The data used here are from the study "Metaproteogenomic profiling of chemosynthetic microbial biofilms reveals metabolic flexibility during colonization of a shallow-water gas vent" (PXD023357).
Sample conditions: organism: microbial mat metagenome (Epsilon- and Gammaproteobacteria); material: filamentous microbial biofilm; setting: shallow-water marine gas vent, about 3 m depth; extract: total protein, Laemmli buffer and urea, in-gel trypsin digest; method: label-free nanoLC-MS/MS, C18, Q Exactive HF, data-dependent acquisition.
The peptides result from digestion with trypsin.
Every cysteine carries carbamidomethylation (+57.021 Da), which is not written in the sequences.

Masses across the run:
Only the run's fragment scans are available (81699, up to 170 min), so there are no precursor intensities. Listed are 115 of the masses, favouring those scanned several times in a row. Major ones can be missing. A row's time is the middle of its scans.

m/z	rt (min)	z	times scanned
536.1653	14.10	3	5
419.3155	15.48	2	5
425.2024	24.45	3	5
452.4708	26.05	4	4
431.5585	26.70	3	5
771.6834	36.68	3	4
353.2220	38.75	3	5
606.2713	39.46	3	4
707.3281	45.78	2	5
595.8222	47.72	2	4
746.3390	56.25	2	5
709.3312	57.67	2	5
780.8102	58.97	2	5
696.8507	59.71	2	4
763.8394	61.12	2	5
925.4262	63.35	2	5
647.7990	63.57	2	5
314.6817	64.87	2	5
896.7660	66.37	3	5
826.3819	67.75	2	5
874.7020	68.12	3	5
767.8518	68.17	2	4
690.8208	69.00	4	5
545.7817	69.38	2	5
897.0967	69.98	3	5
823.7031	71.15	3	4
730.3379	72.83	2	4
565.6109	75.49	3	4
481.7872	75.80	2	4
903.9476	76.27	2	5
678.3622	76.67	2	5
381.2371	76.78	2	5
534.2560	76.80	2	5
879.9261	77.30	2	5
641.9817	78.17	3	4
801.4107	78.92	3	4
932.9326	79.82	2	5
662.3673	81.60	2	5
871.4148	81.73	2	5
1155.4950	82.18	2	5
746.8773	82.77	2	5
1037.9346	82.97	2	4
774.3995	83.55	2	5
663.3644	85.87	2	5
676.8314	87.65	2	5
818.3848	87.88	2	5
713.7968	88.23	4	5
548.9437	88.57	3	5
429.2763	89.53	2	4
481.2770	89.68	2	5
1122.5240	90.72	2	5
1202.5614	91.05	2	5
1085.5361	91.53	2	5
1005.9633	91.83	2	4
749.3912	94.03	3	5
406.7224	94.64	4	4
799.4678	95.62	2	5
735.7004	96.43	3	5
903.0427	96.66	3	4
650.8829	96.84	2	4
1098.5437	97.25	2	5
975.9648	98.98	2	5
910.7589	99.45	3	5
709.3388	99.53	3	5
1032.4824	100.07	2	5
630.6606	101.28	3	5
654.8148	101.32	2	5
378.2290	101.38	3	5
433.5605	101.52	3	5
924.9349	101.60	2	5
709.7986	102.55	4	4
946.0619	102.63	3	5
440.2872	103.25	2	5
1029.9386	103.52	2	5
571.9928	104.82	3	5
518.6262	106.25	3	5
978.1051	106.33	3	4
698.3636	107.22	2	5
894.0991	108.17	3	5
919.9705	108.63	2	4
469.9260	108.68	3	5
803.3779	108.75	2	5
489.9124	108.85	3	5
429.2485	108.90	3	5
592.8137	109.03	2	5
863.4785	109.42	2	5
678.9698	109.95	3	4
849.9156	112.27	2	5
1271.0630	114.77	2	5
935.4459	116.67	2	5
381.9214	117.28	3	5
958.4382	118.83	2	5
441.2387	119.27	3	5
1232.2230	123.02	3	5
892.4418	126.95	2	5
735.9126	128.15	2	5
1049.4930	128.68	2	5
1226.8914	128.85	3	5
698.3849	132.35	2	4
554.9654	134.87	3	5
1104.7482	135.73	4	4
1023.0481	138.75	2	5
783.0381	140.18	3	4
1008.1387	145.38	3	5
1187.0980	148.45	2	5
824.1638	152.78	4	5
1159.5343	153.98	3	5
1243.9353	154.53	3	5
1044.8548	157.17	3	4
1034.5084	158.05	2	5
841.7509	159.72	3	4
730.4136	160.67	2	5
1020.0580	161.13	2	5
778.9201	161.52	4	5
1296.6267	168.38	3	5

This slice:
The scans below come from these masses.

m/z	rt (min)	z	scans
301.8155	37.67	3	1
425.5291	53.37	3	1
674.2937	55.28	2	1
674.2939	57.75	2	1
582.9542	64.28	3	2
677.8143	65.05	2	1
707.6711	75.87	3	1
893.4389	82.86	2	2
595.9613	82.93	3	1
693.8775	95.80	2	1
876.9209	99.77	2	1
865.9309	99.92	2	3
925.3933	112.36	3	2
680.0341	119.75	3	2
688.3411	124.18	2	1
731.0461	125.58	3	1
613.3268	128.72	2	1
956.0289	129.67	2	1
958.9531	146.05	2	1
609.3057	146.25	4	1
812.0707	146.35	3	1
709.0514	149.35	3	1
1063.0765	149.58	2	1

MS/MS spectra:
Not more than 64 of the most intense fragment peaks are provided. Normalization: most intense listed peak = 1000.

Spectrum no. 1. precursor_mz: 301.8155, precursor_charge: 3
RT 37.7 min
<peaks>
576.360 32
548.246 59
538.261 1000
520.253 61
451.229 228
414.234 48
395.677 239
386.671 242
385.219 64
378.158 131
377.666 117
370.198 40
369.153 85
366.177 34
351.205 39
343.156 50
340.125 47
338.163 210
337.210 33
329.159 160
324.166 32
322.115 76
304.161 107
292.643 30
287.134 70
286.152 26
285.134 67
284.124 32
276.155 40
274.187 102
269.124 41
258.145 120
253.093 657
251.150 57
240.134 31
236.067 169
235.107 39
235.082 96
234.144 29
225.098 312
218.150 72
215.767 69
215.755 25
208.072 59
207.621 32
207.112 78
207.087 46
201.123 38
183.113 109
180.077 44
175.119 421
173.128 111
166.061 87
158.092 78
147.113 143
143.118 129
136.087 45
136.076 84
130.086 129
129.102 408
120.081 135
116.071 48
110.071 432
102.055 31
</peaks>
First choice: LDHSFER
ID confidence: 99%
Next best: nothing close
Annotated peaks: y4 = 538.261 | int(DH) = 253.093 | immonium H = 110.071 | y1 = 175.119 | int(HS) = 225.098 | y6-H2O²⁺ = 386.671 | y6²⁺ = 395.677 | y3 = 451.229 | y5²⁺ = 338.163 | y5-H2O²⁺ = 329.159 | immonium F = 120.081 | y2 = 304.161 | int(SF-CO) = 207.112 | y1-NH3 = 158.092 | int(DHS-H2O) = 322.115 | y2-NH3 = 287.134 | y4-H2O = 520.253 | int(DHS) = 340.125 | int(HS-H2O) = 207.087 | int(SF) = 235.107 | a2 = 201.123 | b3 = 366.177 | immonium E = 102.055 | y2-H2O = 286.152

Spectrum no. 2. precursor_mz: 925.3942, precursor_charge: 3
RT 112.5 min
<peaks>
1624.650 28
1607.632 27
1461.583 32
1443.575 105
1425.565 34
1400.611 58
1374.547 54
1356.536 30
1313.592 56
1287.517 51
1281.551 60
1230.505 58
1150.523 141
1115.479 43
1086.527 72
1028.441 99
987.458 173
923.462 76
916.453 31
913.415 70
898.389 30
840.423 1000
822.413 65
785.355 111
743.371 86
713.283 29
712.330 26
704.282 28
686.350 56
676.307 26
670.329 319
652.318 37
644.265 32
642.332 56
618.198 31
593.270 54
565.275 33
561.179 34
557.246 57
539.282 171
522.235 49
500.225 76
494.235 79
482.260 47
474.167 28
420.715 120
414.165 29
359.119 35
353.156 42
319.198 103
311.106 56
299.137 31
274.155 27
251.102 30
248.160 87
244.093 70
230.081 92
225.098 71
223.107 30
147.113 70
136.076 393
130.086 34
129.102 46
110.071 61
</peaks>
First choice: no peptide assigned

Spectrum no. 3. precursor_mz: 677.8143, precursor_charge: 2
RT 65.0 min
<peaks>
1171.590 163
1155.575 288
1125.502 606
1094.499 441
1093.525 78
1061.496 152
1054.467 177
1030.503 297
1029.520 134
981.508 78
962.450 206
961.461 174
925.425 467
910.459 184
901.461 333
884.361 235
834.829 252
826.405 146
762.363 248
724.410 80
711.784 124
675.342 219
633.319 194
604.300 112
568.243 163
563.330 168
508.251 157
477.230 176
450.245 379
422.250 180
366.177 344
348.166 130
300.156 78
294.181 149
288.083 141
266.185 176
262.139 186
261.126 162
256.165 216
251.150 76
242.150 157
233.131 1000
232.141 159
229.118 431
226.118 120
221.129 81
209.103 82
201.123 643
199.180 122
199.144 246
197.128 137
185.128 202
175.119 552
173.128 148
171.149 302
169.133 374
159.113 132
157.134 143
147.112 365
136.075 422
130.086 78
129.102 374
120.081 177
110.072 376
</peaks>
First choice: VEAEYEEISER picked at isotope +1
ID confidence: 99%
Next best: nothing close
Annotated peaks: a2 = 201.123 | y9 = 1125.502 | y1 = 175.119 | y7 = 925.425 | b2 = 229.118 | immonium Y = 136.075 | y6 = 762.363 | y5 = 633.319 | y8 = 1054.467 | b3 = 300.156

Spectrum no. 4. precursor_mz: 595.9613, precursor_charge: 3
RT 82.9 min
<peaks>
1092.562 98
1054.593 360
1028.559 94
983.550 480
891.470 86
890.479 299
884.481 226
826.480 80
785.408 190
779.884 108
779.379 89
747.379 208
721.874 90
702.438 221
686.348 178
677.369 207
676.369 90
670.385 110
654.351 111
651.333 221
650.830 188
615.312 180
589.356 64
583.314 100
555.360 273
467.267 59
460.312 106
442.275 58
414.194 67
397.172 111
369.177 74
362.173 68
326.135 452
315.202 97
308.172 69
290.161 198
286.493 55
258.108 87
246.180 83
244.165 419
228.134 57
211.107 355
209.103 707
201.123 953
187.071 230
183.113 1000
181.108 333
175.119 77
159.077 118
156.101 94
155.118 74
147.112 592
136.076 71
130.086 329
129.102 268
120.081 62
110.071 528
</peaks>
First choice: not identified

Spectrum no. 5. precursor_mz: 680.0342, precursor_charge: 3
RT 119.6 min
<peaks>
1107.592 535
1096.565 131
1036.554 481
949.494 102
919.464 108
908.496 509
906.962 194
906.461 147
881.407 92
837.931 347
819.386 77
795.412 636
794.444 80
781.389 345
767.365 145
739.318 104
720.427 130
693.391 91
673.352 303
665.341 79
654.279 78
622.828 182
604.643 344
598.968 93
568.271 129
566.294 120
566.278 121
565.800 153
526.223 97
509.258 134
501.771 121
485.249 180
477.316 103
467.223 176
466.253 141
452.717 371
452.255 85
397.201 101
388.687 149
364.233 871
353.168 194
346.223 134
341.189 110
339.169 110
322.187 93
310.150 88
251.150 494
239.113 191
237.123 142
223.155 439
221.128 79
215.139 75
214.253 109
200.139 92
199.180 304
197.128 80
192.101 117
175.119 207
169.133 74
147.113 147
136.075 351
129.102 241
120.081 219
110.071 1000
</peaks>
First choice: KPKEPSILAEISGIVSFGK, carrying a calcium ion in place of two protons (+37.947 Da) at an undetermined site
ID confidence: 40%
Next best: nothing close
Annotated peaks: y11 = 1107.592 | y10 = 1036.554 | y1-H2O = 129.102 | immonium F = 120.081 | b6²⁺ = 353.168 | y17²⁺ = 906.962 | b11²⁺ = 622.828 | y1 = 147.113 | b8²⁺ = 466.253 | b9²⁺ = 501.771 | b10²⁺ = 566.294 | y8 = 794.444

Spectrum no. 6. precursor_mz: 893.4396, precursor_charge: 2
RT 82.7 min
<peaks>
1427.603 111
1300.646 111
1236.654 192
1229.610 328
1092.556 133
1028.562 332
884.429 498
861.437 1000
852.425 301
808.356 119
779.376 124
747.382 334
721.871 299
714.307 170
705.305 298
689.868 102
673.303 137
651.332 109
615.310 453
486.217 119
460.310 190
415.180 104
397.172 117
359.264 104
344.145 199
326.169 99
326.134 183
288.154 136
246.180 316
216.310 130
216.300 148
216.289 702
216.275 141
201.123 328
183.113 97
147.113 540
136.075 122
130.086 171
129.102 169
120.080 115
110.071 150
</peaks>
First choice: unidentified

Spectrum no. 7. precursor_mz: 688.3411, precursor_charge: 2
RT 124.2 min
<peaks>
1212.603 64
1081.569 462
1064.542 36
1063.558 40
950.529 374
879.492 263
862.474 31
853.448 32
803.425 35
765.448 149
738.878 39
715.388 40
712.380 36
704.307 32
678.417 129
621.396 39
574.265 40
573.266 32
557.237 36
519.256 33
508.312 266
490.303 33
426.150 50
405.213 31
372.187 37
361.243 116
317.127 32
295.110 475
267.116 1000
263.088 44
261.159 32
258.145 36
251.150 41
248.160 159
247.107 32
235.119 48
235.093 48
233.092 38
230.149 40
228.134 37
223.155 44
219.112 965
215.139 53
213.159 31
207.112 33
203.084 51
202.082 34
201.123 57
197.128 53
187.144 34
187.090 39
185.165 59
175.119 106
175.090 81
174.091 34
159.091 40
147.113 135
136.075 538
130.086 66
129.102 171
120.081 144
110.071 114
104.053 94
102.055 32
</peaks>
First choice: YMMANSGIFLTK
ID confidence: 99%
Next best: nothing close
Annotated peaks: a2 = 267.116 | immonium Y = 136.075 | b2 = 295.110 | y10 = 1081.569 | y9 = 950.529 | y4 = 508.312 | y8 = 879.492 | y1-H2O = 129.102 | y2 = 248.160 | y7 = 765.448 | immonium F = 120.081 | y1 = 147.113 | y6 = 678.417 | y3 = 361.243 | immonium M = 104.053 | int(MA-CO) = 175.090 | y1-NH3 = 130.086 | y11 = 1212.603 | int(LT) = 215.139 | int(LT-H2O) = 197.128 | int(MA) = 203.084 | b3 = 426.150 | int(MM-CO) = 235.093 | int(MM) = 263.088 | y2-H2O = 230.149 | y10-H2O = 1063.558 | y5 = 621.396 | int(NSGI) = 372.187 | int(SGI) = 258.145 | y10-NH3 = 1064.542 | int(LT-CO) = 187.144 | int(NS) = 202.082 | y4-H2O = 490.303 | int(IF) = 261.159 | int(MAN) = 317.127 | int(SGIF) = 405.213

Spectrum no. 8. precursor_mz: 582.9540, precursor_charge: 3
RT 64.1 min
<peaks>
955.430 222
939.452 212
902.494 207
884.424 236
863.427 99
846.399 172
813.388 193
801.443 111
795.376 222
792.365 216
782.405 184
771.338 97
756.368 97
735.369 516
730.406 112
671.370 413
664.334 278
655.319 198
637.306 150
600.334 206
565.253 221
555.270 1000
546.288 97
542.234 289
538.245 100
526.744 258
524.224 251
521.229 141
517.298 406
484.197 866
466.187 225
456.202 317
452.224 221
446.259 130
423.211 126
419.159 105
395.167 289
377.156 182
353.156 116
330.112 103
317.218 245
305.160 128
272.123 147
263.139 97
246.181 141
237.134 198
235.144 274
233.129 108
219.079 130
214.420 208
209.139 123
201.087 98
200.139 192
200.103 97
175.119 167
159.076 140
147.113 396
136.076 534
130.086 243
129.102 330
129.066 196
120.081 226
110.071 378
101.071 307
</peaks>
First choice: EQHFITGAQAM(ox)AEAVK
ID confidence: 99%
Next best: nothing close
Annotated peaks: y7 = 735.369 | y7-CH4SO = 671.370 | y5 = 517.298 | y1 = 147.113 | immonium H = 110.071 | y1-H2O = 129.102 | immonium Q = 101.071 | b4 = 542.234 | b3 = 395.167 | y6 = 664.334 | b4-H2O = 524.224 | y3 = 317.218 | y1-NH3 = 130.086 | b8 = 884.424 | immonium F = 120.081 | b7-H2O = 795.376 | b15-NH3²⁺ = 792.365 | y6-CH4SO = 600.334 | b5 = 655.319 | b7 = 813.388 | b3-H2O = 377.156 | y8-NH3 = 846.399 | b5-H2O = 637.306 | int(AEA) = 272.123 | y2 = 246.181 | y4 = 446.259 | y8-H2O²⁺ = 423.211 | int(AM(ox)AE) = 419.159 | y8 = 863.427 | b6 = 756.368

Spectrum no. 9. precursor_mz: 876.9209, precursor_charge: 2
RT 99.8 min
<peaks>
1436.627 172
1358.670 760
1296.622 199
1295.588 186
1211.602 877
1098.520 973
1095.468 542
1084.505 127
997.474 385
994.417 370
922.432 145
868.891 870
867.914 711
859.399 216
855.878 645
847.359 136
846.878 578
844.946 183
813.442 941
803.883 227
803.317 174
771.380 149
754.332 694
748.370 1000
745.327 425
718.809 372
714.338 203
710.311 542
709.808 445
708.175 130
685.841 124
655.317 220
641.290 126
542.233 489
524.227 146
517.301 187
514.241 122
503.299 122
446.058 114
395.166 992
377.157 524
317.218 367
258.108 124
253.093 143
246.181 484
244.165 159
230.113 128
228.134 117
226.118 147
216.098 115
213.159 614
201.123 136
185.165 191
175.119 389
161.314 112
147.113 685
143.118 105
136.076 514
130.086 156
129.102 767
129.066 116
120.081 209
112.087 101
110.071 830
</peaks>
Against scan 8, this peptide measures about 5.99 Da heavier. Shared peaks include scan 8's b3, b4, b5, y1, y2 and y3.
First choice: EQHFITGAQAMAEAVK + a sodium ion in place of a proton (+21.982 Da) (site open)
ID confidence: 90%
Next best: nothing close
Annotated peaks: y14²⁺ = 748.370 | b3 = 395.166 | y11 = 1098.520 | y12 = 1211.602 | immonium H = 110.071 | y1-H2O = 129.102 | y13 = 1358.670 | p-H2O²⁺ = 867.914 | b14²⁺ = 754.332 | y1 = 147.113 | b13-H2O²⁺ isotope = 710.311 | b3-H2O = 377.157 | b4 = 542.233 | y2 = 246.181 | b13-H2O²⁺ = 709.808 | b14-H2O²⁺ = 745.327 | y10 = 997.474 | b13²⁺ = 718.809 | y3 = 317.218 | b5 = 655.317 | immonium F = 120.081 | b13 = 1436.627 | y1-NH3 = 130.086 | b4-H2O = 524.227 | y9-H2O = 922.432 | a2 = 230.113 | b2 = 258.108 | a4 = 514.241 | int(GA) = 129.066

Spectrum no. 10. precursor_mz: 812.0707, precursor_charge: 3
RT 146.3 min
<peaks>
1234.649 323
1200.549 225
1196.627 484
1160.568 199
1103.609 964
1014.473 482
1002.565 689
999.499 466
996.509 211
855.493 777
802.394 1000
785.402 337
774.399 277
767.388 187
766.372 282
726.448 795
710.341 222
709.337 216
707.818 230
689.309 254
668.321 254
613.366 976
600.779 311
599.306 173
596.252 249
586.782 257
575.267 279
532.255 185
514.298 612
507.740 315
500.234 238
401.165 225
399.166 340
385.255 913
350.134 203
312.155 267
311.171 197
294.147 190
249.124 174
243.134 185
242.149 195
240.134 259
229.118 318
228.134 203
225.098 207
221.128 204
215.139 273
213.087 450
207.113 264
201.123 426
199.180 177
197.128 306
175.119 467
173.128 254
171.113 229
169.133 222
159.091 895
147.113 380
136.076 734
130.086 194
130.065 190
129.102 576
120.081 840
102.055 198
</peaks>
First choice: SHHNVGGLPDWMTFELVEPLR
ID confidence: 99%
Next best: nothing close
Annotated peaks: b8 = 802.394 | y5 = 613.366 | y9 = 1103.609 | y3 = 385.255 | immonium W = 159.091 | immonium F = 120.081 | y6 = 726.448 | y7 = 855.493 | y8 = 1002.565 | y4 = 514.298 | b10 = 1014.473 | y1 = 175.119 | int(PD) = 213.087 | int(VE-CO) = 201.123 | int(PDW) = 399.166 | y10 = 1234.649 | int(VE) = 229.118 | b10²⁺ = 507.740 | b11²⁺ = 600.779 | b5 = 575.267 | a8 = 774.399 | int(EL-CO) = 215.139 | b7 = 689.309 | b13-H2O²⁺ = 707.818 | int(GL) = 171.113 | b11 = 1200.549 | b2 = 225.098 | int(TF-CO) = 221.128 | int(GGL) = 228.134 | immonium E = 102.055 | int(EL) = 243.134 | int(TF) = 249.124

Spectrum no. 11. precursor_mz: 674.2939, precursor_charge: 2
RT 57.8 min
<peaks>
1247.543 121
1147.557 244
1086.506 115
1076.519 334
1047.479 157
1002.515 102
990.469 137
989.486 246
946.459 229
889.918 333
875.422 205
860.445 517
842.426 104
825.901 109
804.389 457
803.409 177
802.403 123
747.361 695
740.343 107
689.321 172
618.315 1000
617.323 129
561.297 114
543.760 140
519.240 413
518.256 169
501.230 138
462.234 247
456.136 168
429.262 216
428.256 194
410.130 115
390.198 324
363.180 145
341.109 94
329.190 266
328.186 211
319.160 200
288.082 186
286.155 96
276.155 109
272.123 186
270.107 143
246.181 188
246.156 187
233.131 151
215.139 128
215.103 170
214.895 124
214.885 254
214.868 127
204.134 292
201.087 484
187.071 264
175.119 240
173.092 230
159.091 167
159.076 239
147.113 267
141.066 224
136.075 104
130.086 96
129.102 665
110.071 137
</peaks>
First choice: ADNGDAWVEAN(deam)GK
ID confidence: 99%
Next best: nothing close
Annotated peaks: y6 = 618.315 | y1-H2O = 129.102 | y7 = 804.389 | y5 = 519.240 | y4 = 390.198 | y2 = 204.134 | y1 = 147.113 | b2 = 187.071 | a2 = 159.076 | y8 = 875.422 | y3 = 319.160 | b5-NH3 = 456.136 | immonium W = 159.091 | y10 = 1047.479 | y5-H2O = 501.230 | y1-NH3 = 130.086 | b4-NH3 = 341.109

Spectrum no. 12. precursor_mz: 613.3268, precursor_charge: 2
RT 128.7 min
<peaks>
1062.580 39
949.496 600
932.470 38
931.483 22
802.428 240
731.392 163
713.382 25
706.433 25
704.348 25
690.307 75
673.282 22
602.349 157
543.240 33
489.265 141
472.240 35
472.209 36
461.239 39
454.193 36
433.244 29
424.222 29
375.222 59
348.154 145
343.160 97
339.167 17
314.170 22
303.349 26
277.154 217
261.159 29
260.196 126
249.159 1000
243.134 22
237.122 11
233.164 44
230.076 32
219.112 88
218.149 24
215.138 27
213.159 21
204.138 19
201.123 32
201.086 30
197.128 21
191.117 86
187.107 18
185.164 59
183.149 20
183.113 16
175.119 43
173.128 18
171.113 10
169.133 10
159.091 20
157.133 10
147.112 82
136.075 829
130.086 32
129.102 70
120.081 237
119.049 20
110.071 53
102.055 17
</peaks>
First choice: YIFAEINDLK
ID confidence: 75%
Next best: YLFAEINDLK (prob. 25%)
Mass alone cannot separate the I and L versions.
Annotated peaks for the first candidate: a2 = 249.159 | immonium Y = 136.075 | y8 = 949.496 | y7 = 802.428 | immonium F = 120.081 | b2 = 277.154 | y6 = 731.392 | y5 = 602.349 | int(FAE) = 348.154 | y4 = 489.265 | y2 = 260.196 | int(IND) = 343.160 | int(FA) = 219.112 | int(FA-CO) = 191.117 | y1 = 147.112 | y1-H2O = 129.102 | y3 = 375.222 | int(IF-CO) = 233.164 | int(IFAE) = 461.239 | y9 = 1062.580 | y8-NH3 = 932.470 | y4-NH3 = 472.240 | int(ND) = 230.076 | y1-NH3 = 130.086 | int(AE) = 201.086 | int(IF) = 261.159 | b3 = 424.222 | int(EI-CO) = 215.138 | y6-H2O = 713.382 | int(AEI) = 314.170 | y8-H2O = 931.483 | int(EI) = 243.134 | immonium E = 102.055

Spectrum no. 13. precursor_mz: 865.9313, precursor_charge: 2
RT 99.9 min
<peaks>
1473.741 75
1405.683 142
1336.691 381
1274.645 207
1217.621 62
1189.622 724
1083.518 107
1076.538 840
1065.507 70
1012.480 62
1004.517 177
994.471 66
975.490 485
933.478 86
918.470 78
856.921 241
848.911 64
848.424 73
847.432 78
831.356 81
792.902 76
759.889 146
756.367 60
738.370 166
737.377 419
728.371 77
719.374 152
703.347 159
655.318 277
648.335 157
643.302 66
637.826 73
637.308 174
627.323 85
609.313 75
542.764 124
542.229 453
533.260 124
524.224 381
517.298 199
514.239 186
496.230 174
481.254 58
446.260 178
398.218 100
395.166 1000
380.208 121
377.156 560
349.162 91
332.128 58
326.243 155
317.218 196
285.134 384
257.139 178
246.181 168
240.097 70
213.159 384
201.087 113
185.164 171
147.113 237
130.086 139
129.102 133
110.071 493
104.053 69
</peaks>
Relative to scan 8, the neutral mass is about 15.99 Da lighter. Recurring here: scan 8's b4, b5, b6, y1, y2, y3, y4 and y5. Shifted by that mass: scan 8's y6 to 648.335, y7 to 719.374, y8 to 847.432.
First choice: EQHFITGAQAMAEAVK
ID confidence: 99%
Next best: nothing close
Annotated peaks: b3 = 395.166 | y11 = 1076.538 | y12 = 1189.622 | b3-H2O = 377.156 | immonium H = 110.071 | y10 = 975.490 | b4 = 542.229 | y14²⁺ = 737.377 | int(HF) = 285.134 | b4-H2O = 524.224 | y13 = 1336.691 | b5 = 655.318 | p-H2O²⁺ = 856.921 | y1 = 147.113 | y5 = 517.298 | y3 = 317.218 | a4 = 514.239 | y4 = 446.260 | int(HF-CO) = 257.139 | b5-H2O = 637.308 | y2 = 246.181 | y6 = 648.335 | y7 = 719.374 | y1-NH3 = 130.086 | y1-H2O = 129.102 | b10-H2O²⁺ = 533.260 | int(AE) = 201.087 | b10 = 1083.518 | int(HFI) = 398.218 | a5 = 627.323 | y9 = 918.470 | y8 = 847.432 | y14-H2O²⁺ = 728.371 | y14 = 1473.741 | b2-H2O = 240.097 | b10-H2O = 1065.507 | immonium M = 104.053 | b9-H2O = 994.471 | b12²⁺ = 643.302 | b9 = 1012.480 | b6 = 756.367 | int(MAE) = 332.128

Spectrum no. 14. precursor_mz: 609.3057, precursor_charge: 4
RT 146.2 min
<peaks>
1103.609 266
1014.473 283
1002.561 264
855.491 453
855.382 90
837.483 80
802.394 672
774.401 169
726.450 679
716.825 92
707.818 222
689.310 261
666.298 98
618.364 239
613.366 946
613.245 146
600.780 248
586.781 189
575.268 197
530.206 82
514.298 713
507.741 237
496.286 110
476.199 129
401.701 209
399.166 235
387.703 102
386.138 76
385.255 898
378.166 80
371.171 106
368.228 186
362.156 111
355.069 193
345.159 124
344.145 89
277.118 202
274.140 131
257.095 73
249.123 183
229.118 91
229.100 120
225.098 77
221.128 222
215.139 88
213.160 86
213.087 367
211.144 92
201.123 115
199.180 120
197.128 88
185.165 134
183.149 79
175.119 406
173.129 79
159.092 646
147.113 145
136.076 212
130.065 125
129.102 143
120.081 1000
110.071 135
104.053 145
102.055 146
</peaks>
Same neutral mass as scan 10, in a different charge state and at about the same time. Shared peaks include that scan's y1, y3, y4, y5, y6, y7, y8 and y9.
First choice: SHHNVGGLPDWMTFELVEPLR
ID confidence: 99%
Next best: nothing close
Annotated peaks: immonium F = 120.081 | y5 = 613.366 | y3 = 385.255 | y4 = 514.298 | y6 = 726.450 | b8 = 802.394 | immonium W = 159.092 | y7 = 855.491 | y1 = 175.119 | int(PD) = 213.087 | b10 = 1014.473 | y9 = 1103.609 | y8 = 1002.561 | b7 = 689.310 | b11²⁺ = 600.780 | b10²⁺ = 507.741 | int(PDW) = 399.166 | b13-H2O²⁺ = 707.818 | int(TF-CO) = 221.128 | b8²⁺ = 401.701 | int(FE) = 277.118 | b5 = 575.268 | y3-NH3 = 368.228 | int(TF) = 249.123 | a8 = 774.401 | immonium E = 102.055 | immonium M = 104.053 | immonium H = 110.071 | int(LV-CO) = 185.165 | b4 = 476.199 | b7²⁺ = 345.159 | int(VE-CO) = 201.123 | b3 = 362.156 | y4-H2O = 496.286 | b12²⁺ = 666.298 | b13²⁺ = 716.825 | int(LP) = 211.144 | int(VE) = 229.118 | b3-H2O = 344.145 | int(LV) = 213.160 | int(PDWM) = 530.206 | int(TFE) = 378.166 | y7-H2O = 837.483 | int(LP-CO) = 183.149 | b2 = 225.098

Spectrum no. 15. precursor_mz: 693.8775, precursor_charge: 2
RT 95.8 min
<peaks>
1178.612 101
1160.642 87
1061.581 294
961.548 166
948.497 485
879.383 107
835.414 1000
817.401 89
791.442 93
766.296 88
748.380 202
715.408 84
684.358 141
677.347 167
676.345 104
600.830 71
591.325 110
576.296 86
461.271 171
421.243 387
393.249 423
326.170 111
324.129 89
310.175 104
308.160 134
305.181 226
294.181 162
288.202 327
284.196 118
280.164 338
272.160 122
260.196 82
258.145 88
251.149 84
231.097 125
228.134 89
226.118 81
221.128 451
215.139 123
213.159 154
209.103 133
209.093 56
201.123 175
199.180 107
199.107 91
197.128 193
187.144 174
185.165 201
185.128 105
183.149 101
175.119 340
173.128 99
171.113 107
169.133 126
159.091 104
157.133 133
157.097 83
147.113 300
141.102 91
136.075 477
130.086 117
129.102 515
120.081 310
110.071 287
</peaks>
First choice: EPVILSATDGVGTK
ID confidence: 99%
Next best: nothing close
Annotated peaks: y9 = 835.414 | y1-H2O = 129.102 | y10 = 948.497 | b4-H2O = 421.243 | y1 = 147.113 | y11 = 1061.581 | y3 = 305.181 | y8 = 748.380 | y5 = 461.271 | y7 = 677.347 | b3-H2O = 308.160 | int(LSA) = 272.160 | y1-NH3 = 130.086 | b3 = 326.170 | a2 = 199.107 | y9-H2O = 817.401 | int(VGT) = 258.145 | y12 = 1160.642 | y6 = 576.296 | b2-H2O = 209.093

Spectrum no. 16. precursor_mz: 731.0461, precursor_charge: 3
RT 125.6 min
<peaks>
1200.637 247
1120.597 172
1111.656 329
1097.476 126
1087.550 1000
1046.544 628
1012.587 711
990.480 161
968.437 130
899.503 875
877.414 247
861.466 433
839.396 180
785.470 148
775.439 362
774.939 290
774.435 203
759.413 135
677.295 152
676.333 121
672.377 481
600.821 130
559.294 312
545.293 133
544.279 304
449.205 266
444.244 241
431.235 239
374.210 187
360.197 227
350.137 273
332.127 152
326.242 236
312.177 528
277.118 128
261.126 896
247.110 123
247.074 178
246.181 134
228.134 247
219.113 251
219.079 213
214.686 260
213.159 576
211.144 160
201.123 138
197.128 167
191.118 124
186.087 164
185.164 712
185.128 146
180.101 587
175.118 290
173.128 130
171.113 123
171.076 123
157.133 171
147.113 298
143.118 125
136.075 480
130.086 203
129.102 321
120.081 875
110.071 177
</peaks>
First choice: VILATDGDFNVGQSSQEALVK
ID confidence: 90%
Next best: nothing close
Annotated peaks: immonium F = 120.081 | a2 = 185.164 | y10 = 1046.544 | b2 = 213.159 | y8 = 861.466 | y1-H2O = 129.102 | y1 = 147.113 | y8²⁺ = 431.235 | b3 = 326.242 | y1-NH3 = 130.086 | y7 = 774.435 | y2 = 246.181

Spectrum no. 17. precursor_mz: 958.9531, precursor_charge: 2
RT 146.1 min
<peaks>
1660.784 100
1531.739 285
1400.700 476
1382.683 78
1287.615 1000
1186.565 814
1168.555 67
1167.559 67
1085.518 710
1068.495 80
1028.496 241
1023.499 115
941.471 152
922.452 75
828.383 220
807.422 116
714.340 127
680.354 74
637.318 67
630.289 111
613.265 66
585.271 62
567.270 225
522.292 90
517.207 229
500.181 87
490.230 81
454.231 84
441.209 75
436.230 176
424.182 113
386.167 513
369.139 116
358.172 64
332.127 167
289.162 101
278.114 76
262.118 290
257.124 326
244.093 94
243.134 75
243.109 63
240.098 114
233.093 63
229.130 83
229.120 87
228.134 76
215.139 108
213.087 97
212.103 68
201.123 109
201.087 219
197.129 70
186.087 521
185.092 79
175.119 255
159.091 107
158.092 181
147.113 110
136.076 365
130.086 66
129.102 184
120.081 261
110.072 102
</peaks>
First choice: NAAEMLTTGSLNFMFNR
ID confidence: 99%
Next best: nothing close
Annotated peaks: y11 = 1287.615 | y10 = 1186.565 | y9 = 1085.518 | b2 = 186.087 | b4 = 386.167 | y12 = 1400.700 | b3 = 257.124 | int(NF) = 262.118 | y13 = 1531.739 | immonium F = 120.081 | y1 = 175.119 | y8 = 1028.496 | b5 = 517.207 | y4 = 567.270 | y6 = 828.383 | int(AE) = 201.087 | a2 = 158.092 | y3 = 436.230 | int(AEM) = 332.127 | y7 = 941.471 | y5 = 714.340 | b4-NH3 = 369.139 | b3-NH3 = 240.098 | b6 = 630.289 | int(SL) = 201.123 | int(LT) = 215.139 | y2 = 289.162 | y14 = 1660.784 | b5-NH3 = 500.181 | a3 = 229.130 | y9-NH3 = 1068.495 | y12-H2O = 1382.683 | int(LN) = 228.134 | int(LT-H2O) = 197.129 | y10-H2O = 1168.555 | b6-NH3 = 613.265 | a4 = 358.172 | y10-NH3²⁺ = 585.271

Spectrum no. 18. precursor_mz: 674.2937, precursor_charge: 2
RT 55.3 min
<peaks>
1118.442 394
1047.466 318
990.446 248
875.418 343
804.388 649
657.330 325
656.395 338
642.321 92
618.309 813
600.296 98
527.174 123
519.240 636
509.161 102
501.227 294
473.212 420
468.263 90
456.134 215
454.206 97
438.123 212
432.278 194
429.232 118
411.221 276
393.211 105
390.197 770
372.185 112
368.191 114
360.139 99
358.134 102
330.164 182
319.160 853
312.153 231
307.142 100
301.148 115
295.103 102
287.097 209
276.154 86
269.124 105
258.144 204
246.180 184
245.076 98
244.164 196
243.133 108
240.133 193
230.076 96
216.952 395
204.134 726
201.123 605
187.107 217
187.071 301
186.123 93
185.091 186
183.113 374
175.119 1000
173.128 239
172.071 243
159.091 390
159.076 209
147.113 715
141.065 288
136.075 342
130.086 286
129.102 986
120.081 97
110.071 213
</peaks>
Same precursor as scan 11, but 2 min earlier. The peaks in common include that scan's y2, y3, y4, y5, y6, y7, y8 and y10.
First choice: ADNGDAWVEAN(deam)GK
ID confidence: 99%
Next best: nothing close
Annotated peaks: y1-H2O = 129.102 | y3 = 319.160 | y6 = 618.309 | y4 = 390.197 | y2 = 204.134 | y1 = 147.113 | y7 = 804.388 | y5 = 519.240 | immonium W = 159.091 | y8 = 875.418 | y10 = 1047.466 | b2 = 187.071 | y5-H2O = 501.227 | y1-NH3 = 130.086 | y9 = 990.446 | int(NG) = 172.071 | y2-NH3 = 187.107 | b5-NH3 = 456.134 | int(DNG) = 287.097 | a2 = 159.076 | b6-NH3 = 527.174 | y6-NH3²⁺ = 301.148 | y4-H2O = 372.185 | b4 = 358.134 | y6-H2O = 600.296 | int(DN) = 230.076 | y2-H2O = 186.123

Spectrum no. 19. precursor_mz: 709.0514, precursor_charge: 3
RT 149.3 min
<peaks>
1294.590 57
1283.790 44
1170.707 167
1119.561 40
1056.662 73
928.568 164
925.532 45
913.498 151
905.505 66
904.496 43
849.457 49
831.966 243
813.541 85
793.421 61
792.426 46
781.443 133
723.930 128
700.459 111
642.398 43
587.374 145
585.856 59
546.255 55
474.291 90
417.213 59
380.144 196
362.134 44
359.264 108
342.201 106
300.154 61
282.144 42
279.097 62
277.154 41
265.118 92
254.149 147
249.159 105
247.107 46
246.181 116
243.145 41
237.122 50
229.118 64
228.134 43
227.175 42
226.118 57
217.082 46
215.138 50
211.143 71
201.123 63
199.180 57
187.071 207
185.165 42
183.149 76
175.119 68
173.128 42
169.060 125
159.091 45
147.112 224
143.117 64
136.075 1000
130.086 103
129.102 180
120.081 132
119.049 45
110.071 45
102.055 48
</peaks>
First choice: EGIYTDYINKDLLLDIVK
ID confidence: 99%
Next best: nothing close
Annotated peaks: immonium Y = 136.075 | y14²⁺ = 831.966 | y1 = 147.112 | b2 = 187.071 | int(YTD) = 380.144 | y1-H2O = 129.102 | y10 = 1170.707 | y8 = 928.568 | y15²⁺ = 913.498 | y5 = 587.374 | y13²⁺ = 781.443 | y12²⁺ = 723.930 | b2-H2O = 169.060 | y2 = 246.181 | y6 = 700.459 | y3 = 359.264 | int(DLL) = 342.201 | int(IY-CO) = 249.159 | y1-NH3 = 130.086 | int(YT) = 265.118 | y4 = 474.291 | y7 = 813.541 | y9 = 1056.662 | int(DL) = 229.118 | int(DL-CO) = 201.123 | int(DY) = 279.097 | b3 = 300.154 | y10²⁺ = 585.856 | b11-H2O = 1294.590 | int(LL-CO) = 199.180 | b5-H2O = 546.255 | int(YT-CO) = 237.122 | a1 = 102.055 | int(TD) = 217.082 | int(YT-H2O) = 247.107 | y11 = 1283.790 | int(YTD-H2O) = 362.134 | y11²⁺ = 642.398 | int(IN) = 228.134 | y15-H2O²⁺ = 904.496 | b3-H2O = 282.144 | int(LL) = 227.175 | int(NK) = 243.145 | int(IY) = 277.154

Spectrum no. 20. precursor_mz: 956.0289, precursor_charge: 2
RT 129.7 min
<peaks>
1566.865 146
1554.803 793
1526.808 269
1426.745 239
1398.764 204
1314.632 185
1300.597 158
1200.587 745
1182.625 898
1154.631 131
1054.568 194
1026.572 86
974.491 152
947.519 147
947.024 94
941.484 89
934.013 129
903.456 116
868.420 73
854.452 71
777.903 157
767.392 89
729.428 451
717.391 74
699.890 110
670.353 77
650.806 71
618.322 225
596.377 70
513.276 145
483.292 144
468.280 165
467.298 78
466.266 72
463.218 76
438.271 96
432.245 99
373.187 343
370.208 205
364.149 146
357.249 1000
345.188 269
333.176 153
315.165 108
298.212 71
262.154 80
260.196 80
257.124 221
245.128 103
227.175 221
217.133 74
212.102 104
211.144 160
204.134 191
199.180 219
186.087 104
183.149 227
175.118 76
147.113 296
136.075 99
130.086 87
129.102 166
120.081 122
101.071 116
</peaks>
First choice: TSRPAPPFSIQPFQPIK
ID confidence: 99%
Next best: nothing close
Annotated peaks: y3 = 357.249 | b11 = 1182.625 | b14 = 1554.803 | y6 = 729.428 | int(QPF) = 373.187 | y1 = 147.113 | b3 = 345.188 | a14 = 1526.808 | b13 = 1426.745 | int(PI-CO) = 183.149 | y12 = 1398.764 | b10 = 1054.568 | y1-H2O = 129.102 | y4-NH3 = 468.280 | int(PI) = 211.144 | b14²⁺ = 777.903 | p-NH3²⁺ = 947.519 | y14 = 1566.865 | b5 = 513.276 | a11 = 1154.631 | immonium F = 120.081 | immonium Q = 101.071 | y12²⁺ = 699.890 | int(PF) = 245.128 | p-H2O²⁺ = 947.024 | b9 = 941.484 | y1-NH3 = 130.086 | a10 = 1026.572 | y2 = 260.196 | y4-H2O = 467.298 | int(PPFSIQ) = 670.353 | int(PF-CO) = 217.133 | b8 = 854.452

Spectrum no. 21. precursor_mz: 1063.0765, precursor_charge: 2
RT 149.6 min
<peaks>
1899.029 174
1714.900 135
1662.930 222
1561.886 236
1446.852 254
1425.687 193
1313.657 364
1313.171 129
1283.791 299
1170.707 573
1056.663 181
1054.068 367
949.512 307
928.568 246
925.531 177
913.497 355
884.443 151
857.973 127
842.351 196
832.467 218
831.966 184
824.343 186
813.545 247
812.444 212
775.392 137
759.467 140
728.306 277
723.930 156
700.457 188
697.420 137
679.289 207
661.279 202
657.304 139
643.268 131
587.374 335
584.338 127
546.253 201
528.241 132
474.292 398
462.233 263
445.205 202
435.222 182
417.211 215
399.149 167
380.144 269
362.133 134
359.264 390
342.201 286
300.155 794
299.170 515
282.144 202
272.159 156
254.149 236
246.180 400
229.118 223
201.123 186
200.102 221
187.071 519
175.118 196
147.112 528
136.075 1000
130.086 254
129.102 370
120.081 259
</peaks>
The same neutral mass as scan 19, at another charge and at about the same time. Recurring here: scan 19's y7, y8, y9, y10, y11, y12²⁺, y14²⁺ and y15²⁺.
First choice: EGIYTDYINKDLLLDIVK
ID confidence: 99%
Next best: nothing close
Annotated peaks: immonium Y = 136.075 | b3 = 300.155 | y10 = 1170.707 | y1 = 147.112 | b2 = 187.071 | y2 = 246.180 | y4 = 474.292 | y3 = 359.264 | y1-H2O = 129.102 | p-H2O²⁺ = 1054.068 | y15²⁺ = 913.497 | y5 = 587.374 | y11 = 1283.791 | int(DLL) = 342.201 | int(YTD) = 380.144 | y1-NH3 = 130.086 | y12 = 1446.852 | y7 = 813.545 | y8 = 928.568 | y13 = 1561.886 | int(DL) = 229.118 | y14 = 1662.930 | y14²⁺ isotope = 832.467 | b6 = 679.289 | b4-H2O = 445.205 | b6-H2O = 661.279 | b3-H2O = 282.144 | b5-H2O = 546.253 | b7 = 842.351 | b12 = 1425.687 | y6 = 700.457 | int(DL-CO) = 201.123 | b7-H2O = 824.343 | y14²⁺ = 831.966 | int(GIYT) = 435.222 | y9 = 1056.663 | y12²⁺ = 723.930 | a3 = 272.159 | int(YTD-H2O) = 362.133

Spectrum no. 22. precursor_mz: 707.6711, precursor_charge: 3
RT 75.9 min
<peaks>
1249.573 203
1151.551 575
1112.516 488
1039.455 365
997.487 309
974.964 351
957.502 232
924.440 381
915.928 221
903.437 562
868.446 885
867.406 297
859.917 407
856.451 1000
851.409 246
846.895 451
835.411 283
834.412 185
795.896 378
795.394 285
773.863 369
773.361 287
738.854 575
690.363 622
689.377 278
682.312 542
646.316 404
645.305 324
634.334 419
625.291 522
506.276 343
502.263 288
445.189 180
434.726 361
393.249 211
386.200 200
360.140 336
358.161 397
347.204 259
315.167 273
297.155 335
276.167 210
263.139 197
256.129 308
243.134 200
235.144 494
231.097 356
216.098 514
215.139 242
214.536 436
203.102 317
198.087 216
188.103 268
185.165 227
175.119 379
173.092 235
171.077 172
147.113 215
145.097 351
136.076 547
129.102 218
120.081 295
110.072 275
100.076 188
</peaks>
First choice: ATTEEILNHDEPHQMLSR
ID confidence: 99%
Next best: nothing close
Annotated peaks: y7 = 868.446 | y12²⁺ = 738.854 | y11²⁺ = 682.312 | y10²⁺ = 625.291 | y9 = 1112.516 | y5 = 634.334 | y14²⁺ = 859.917 | y15²⁺ = 924.440 | y1 = 175.119 | y13²⁺ isotope = 795.896 | y7²⁺ = 434.726 | a2 = 145.097 | y16²⁺ = 974.964 | y4 = 506.276 | int(TEE) = 360.140 | b6 = 645.305 | y8 = 997.487 | b3-H2O = 256.129 | y13²⁺ = 795.394 | immonium H = 110.072 | b2 = 173.092 | y15-NH3²⁺ = 915.928 | y10 = 1249.573 | y6²⁺ = 386.200

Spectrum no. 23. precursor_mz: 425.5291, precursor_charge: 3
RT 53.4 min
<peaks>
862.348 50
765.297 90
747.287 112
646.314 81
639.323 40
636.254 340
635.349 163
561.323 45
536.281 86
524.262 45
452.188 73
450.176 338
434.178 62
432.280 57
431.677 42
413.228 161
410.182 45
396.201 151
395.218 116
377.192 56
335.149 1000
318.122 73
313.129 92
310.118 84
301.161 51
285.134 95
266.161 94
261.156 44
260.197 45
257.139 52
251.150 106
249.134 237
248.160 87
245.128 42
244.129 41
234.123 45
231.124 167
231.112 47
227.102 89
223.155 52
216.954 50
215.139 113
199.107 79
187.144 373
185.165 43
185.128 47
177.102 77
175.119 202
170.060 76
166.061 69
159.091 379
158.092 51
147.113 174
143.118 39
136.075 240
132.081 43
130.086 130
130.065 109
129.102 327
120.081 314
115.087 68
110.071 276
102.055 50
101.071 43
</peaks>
First choice: KHFPEWDCR
ID confidence: 99%
Next best: nothing close
Annotated peaks: y2 = 335.149 | immonium W = 159.091 | y4 = 636.254 | y3 = 450.176 | immonium F = 120.081 | immonium H = 110.071 | b2-NH3 = 249.134 | y1 = 175.119 | b3 = 413.228 | b3-NH3 = 396.201 | b3-H2O = 395.218 | y5-H2O = 747.287 | int(HF) = 285.134 | b2 = 266.161 | y5 = 765.297 | int(PE) = 227.102 | y4-NH3²⁺ = 310.118 | int(PE-CO) = 199.107 | y2-NH3 = 318.122 | int(HF-CO) = 257.139 | y1-NH3 = 158.092 | immonium E = 102.055 | y6 = 862.348 | int(FP) = 245.128 | y6²⁺ = 431.677 | b5 = 639.323

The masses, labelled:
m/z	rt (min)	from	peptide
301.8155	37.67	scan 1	LDHSFER
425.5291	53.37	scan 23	KHFPEWDCR
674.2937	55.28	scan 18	ADNGDAWVEAN(deam)GK
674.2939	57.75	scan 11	ADNGDAWVEAN(deam)GK
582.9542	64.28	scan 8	EQHFITGAQAM(ox)AEAVK
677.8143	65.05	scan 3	VEAEYEEISER picked at isotope +1
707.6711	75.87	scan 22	ATTEEILNHDEPHQMLSR
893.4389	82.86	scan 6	unassigned
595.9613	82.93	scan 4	unassigned
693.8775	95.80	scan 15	EPVILSATDGVGTK
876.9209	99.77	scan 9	EQHFITGAQAMAEAVK, carrying a sodium ion in place of a proton (+21.982 Da) at an undetermined site
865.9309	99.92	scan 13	EQHFITGAQAMAEAVK
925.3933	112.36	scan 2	unassigned
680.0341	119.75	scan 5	KPKEPSILAEISGIVSFGK plus a calcium ion in place of two protons (+37.947 Da), site not determined (only a guess)
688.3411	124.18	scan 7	YMMANSGIFLTK
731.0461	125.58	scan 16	VILATDGDFNVGQSSQEALVK
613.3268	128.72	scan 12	YIFAEINDLK (I or L uncertain)
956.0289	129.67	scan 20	TSRPAPPFSIQPFQPIK
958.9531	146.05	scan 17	NAAEMLTTGSLNFMFNR
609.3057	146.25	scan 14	SHHNVGGLPDWMTFELVEPLR
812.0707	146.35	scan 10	SHHNVGGLPDWMTFELVEPLR
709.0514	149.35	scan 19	EGIYTDYINKDLLLDIVK
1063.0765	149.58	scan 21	EGIYTDYINKDLLLDIVK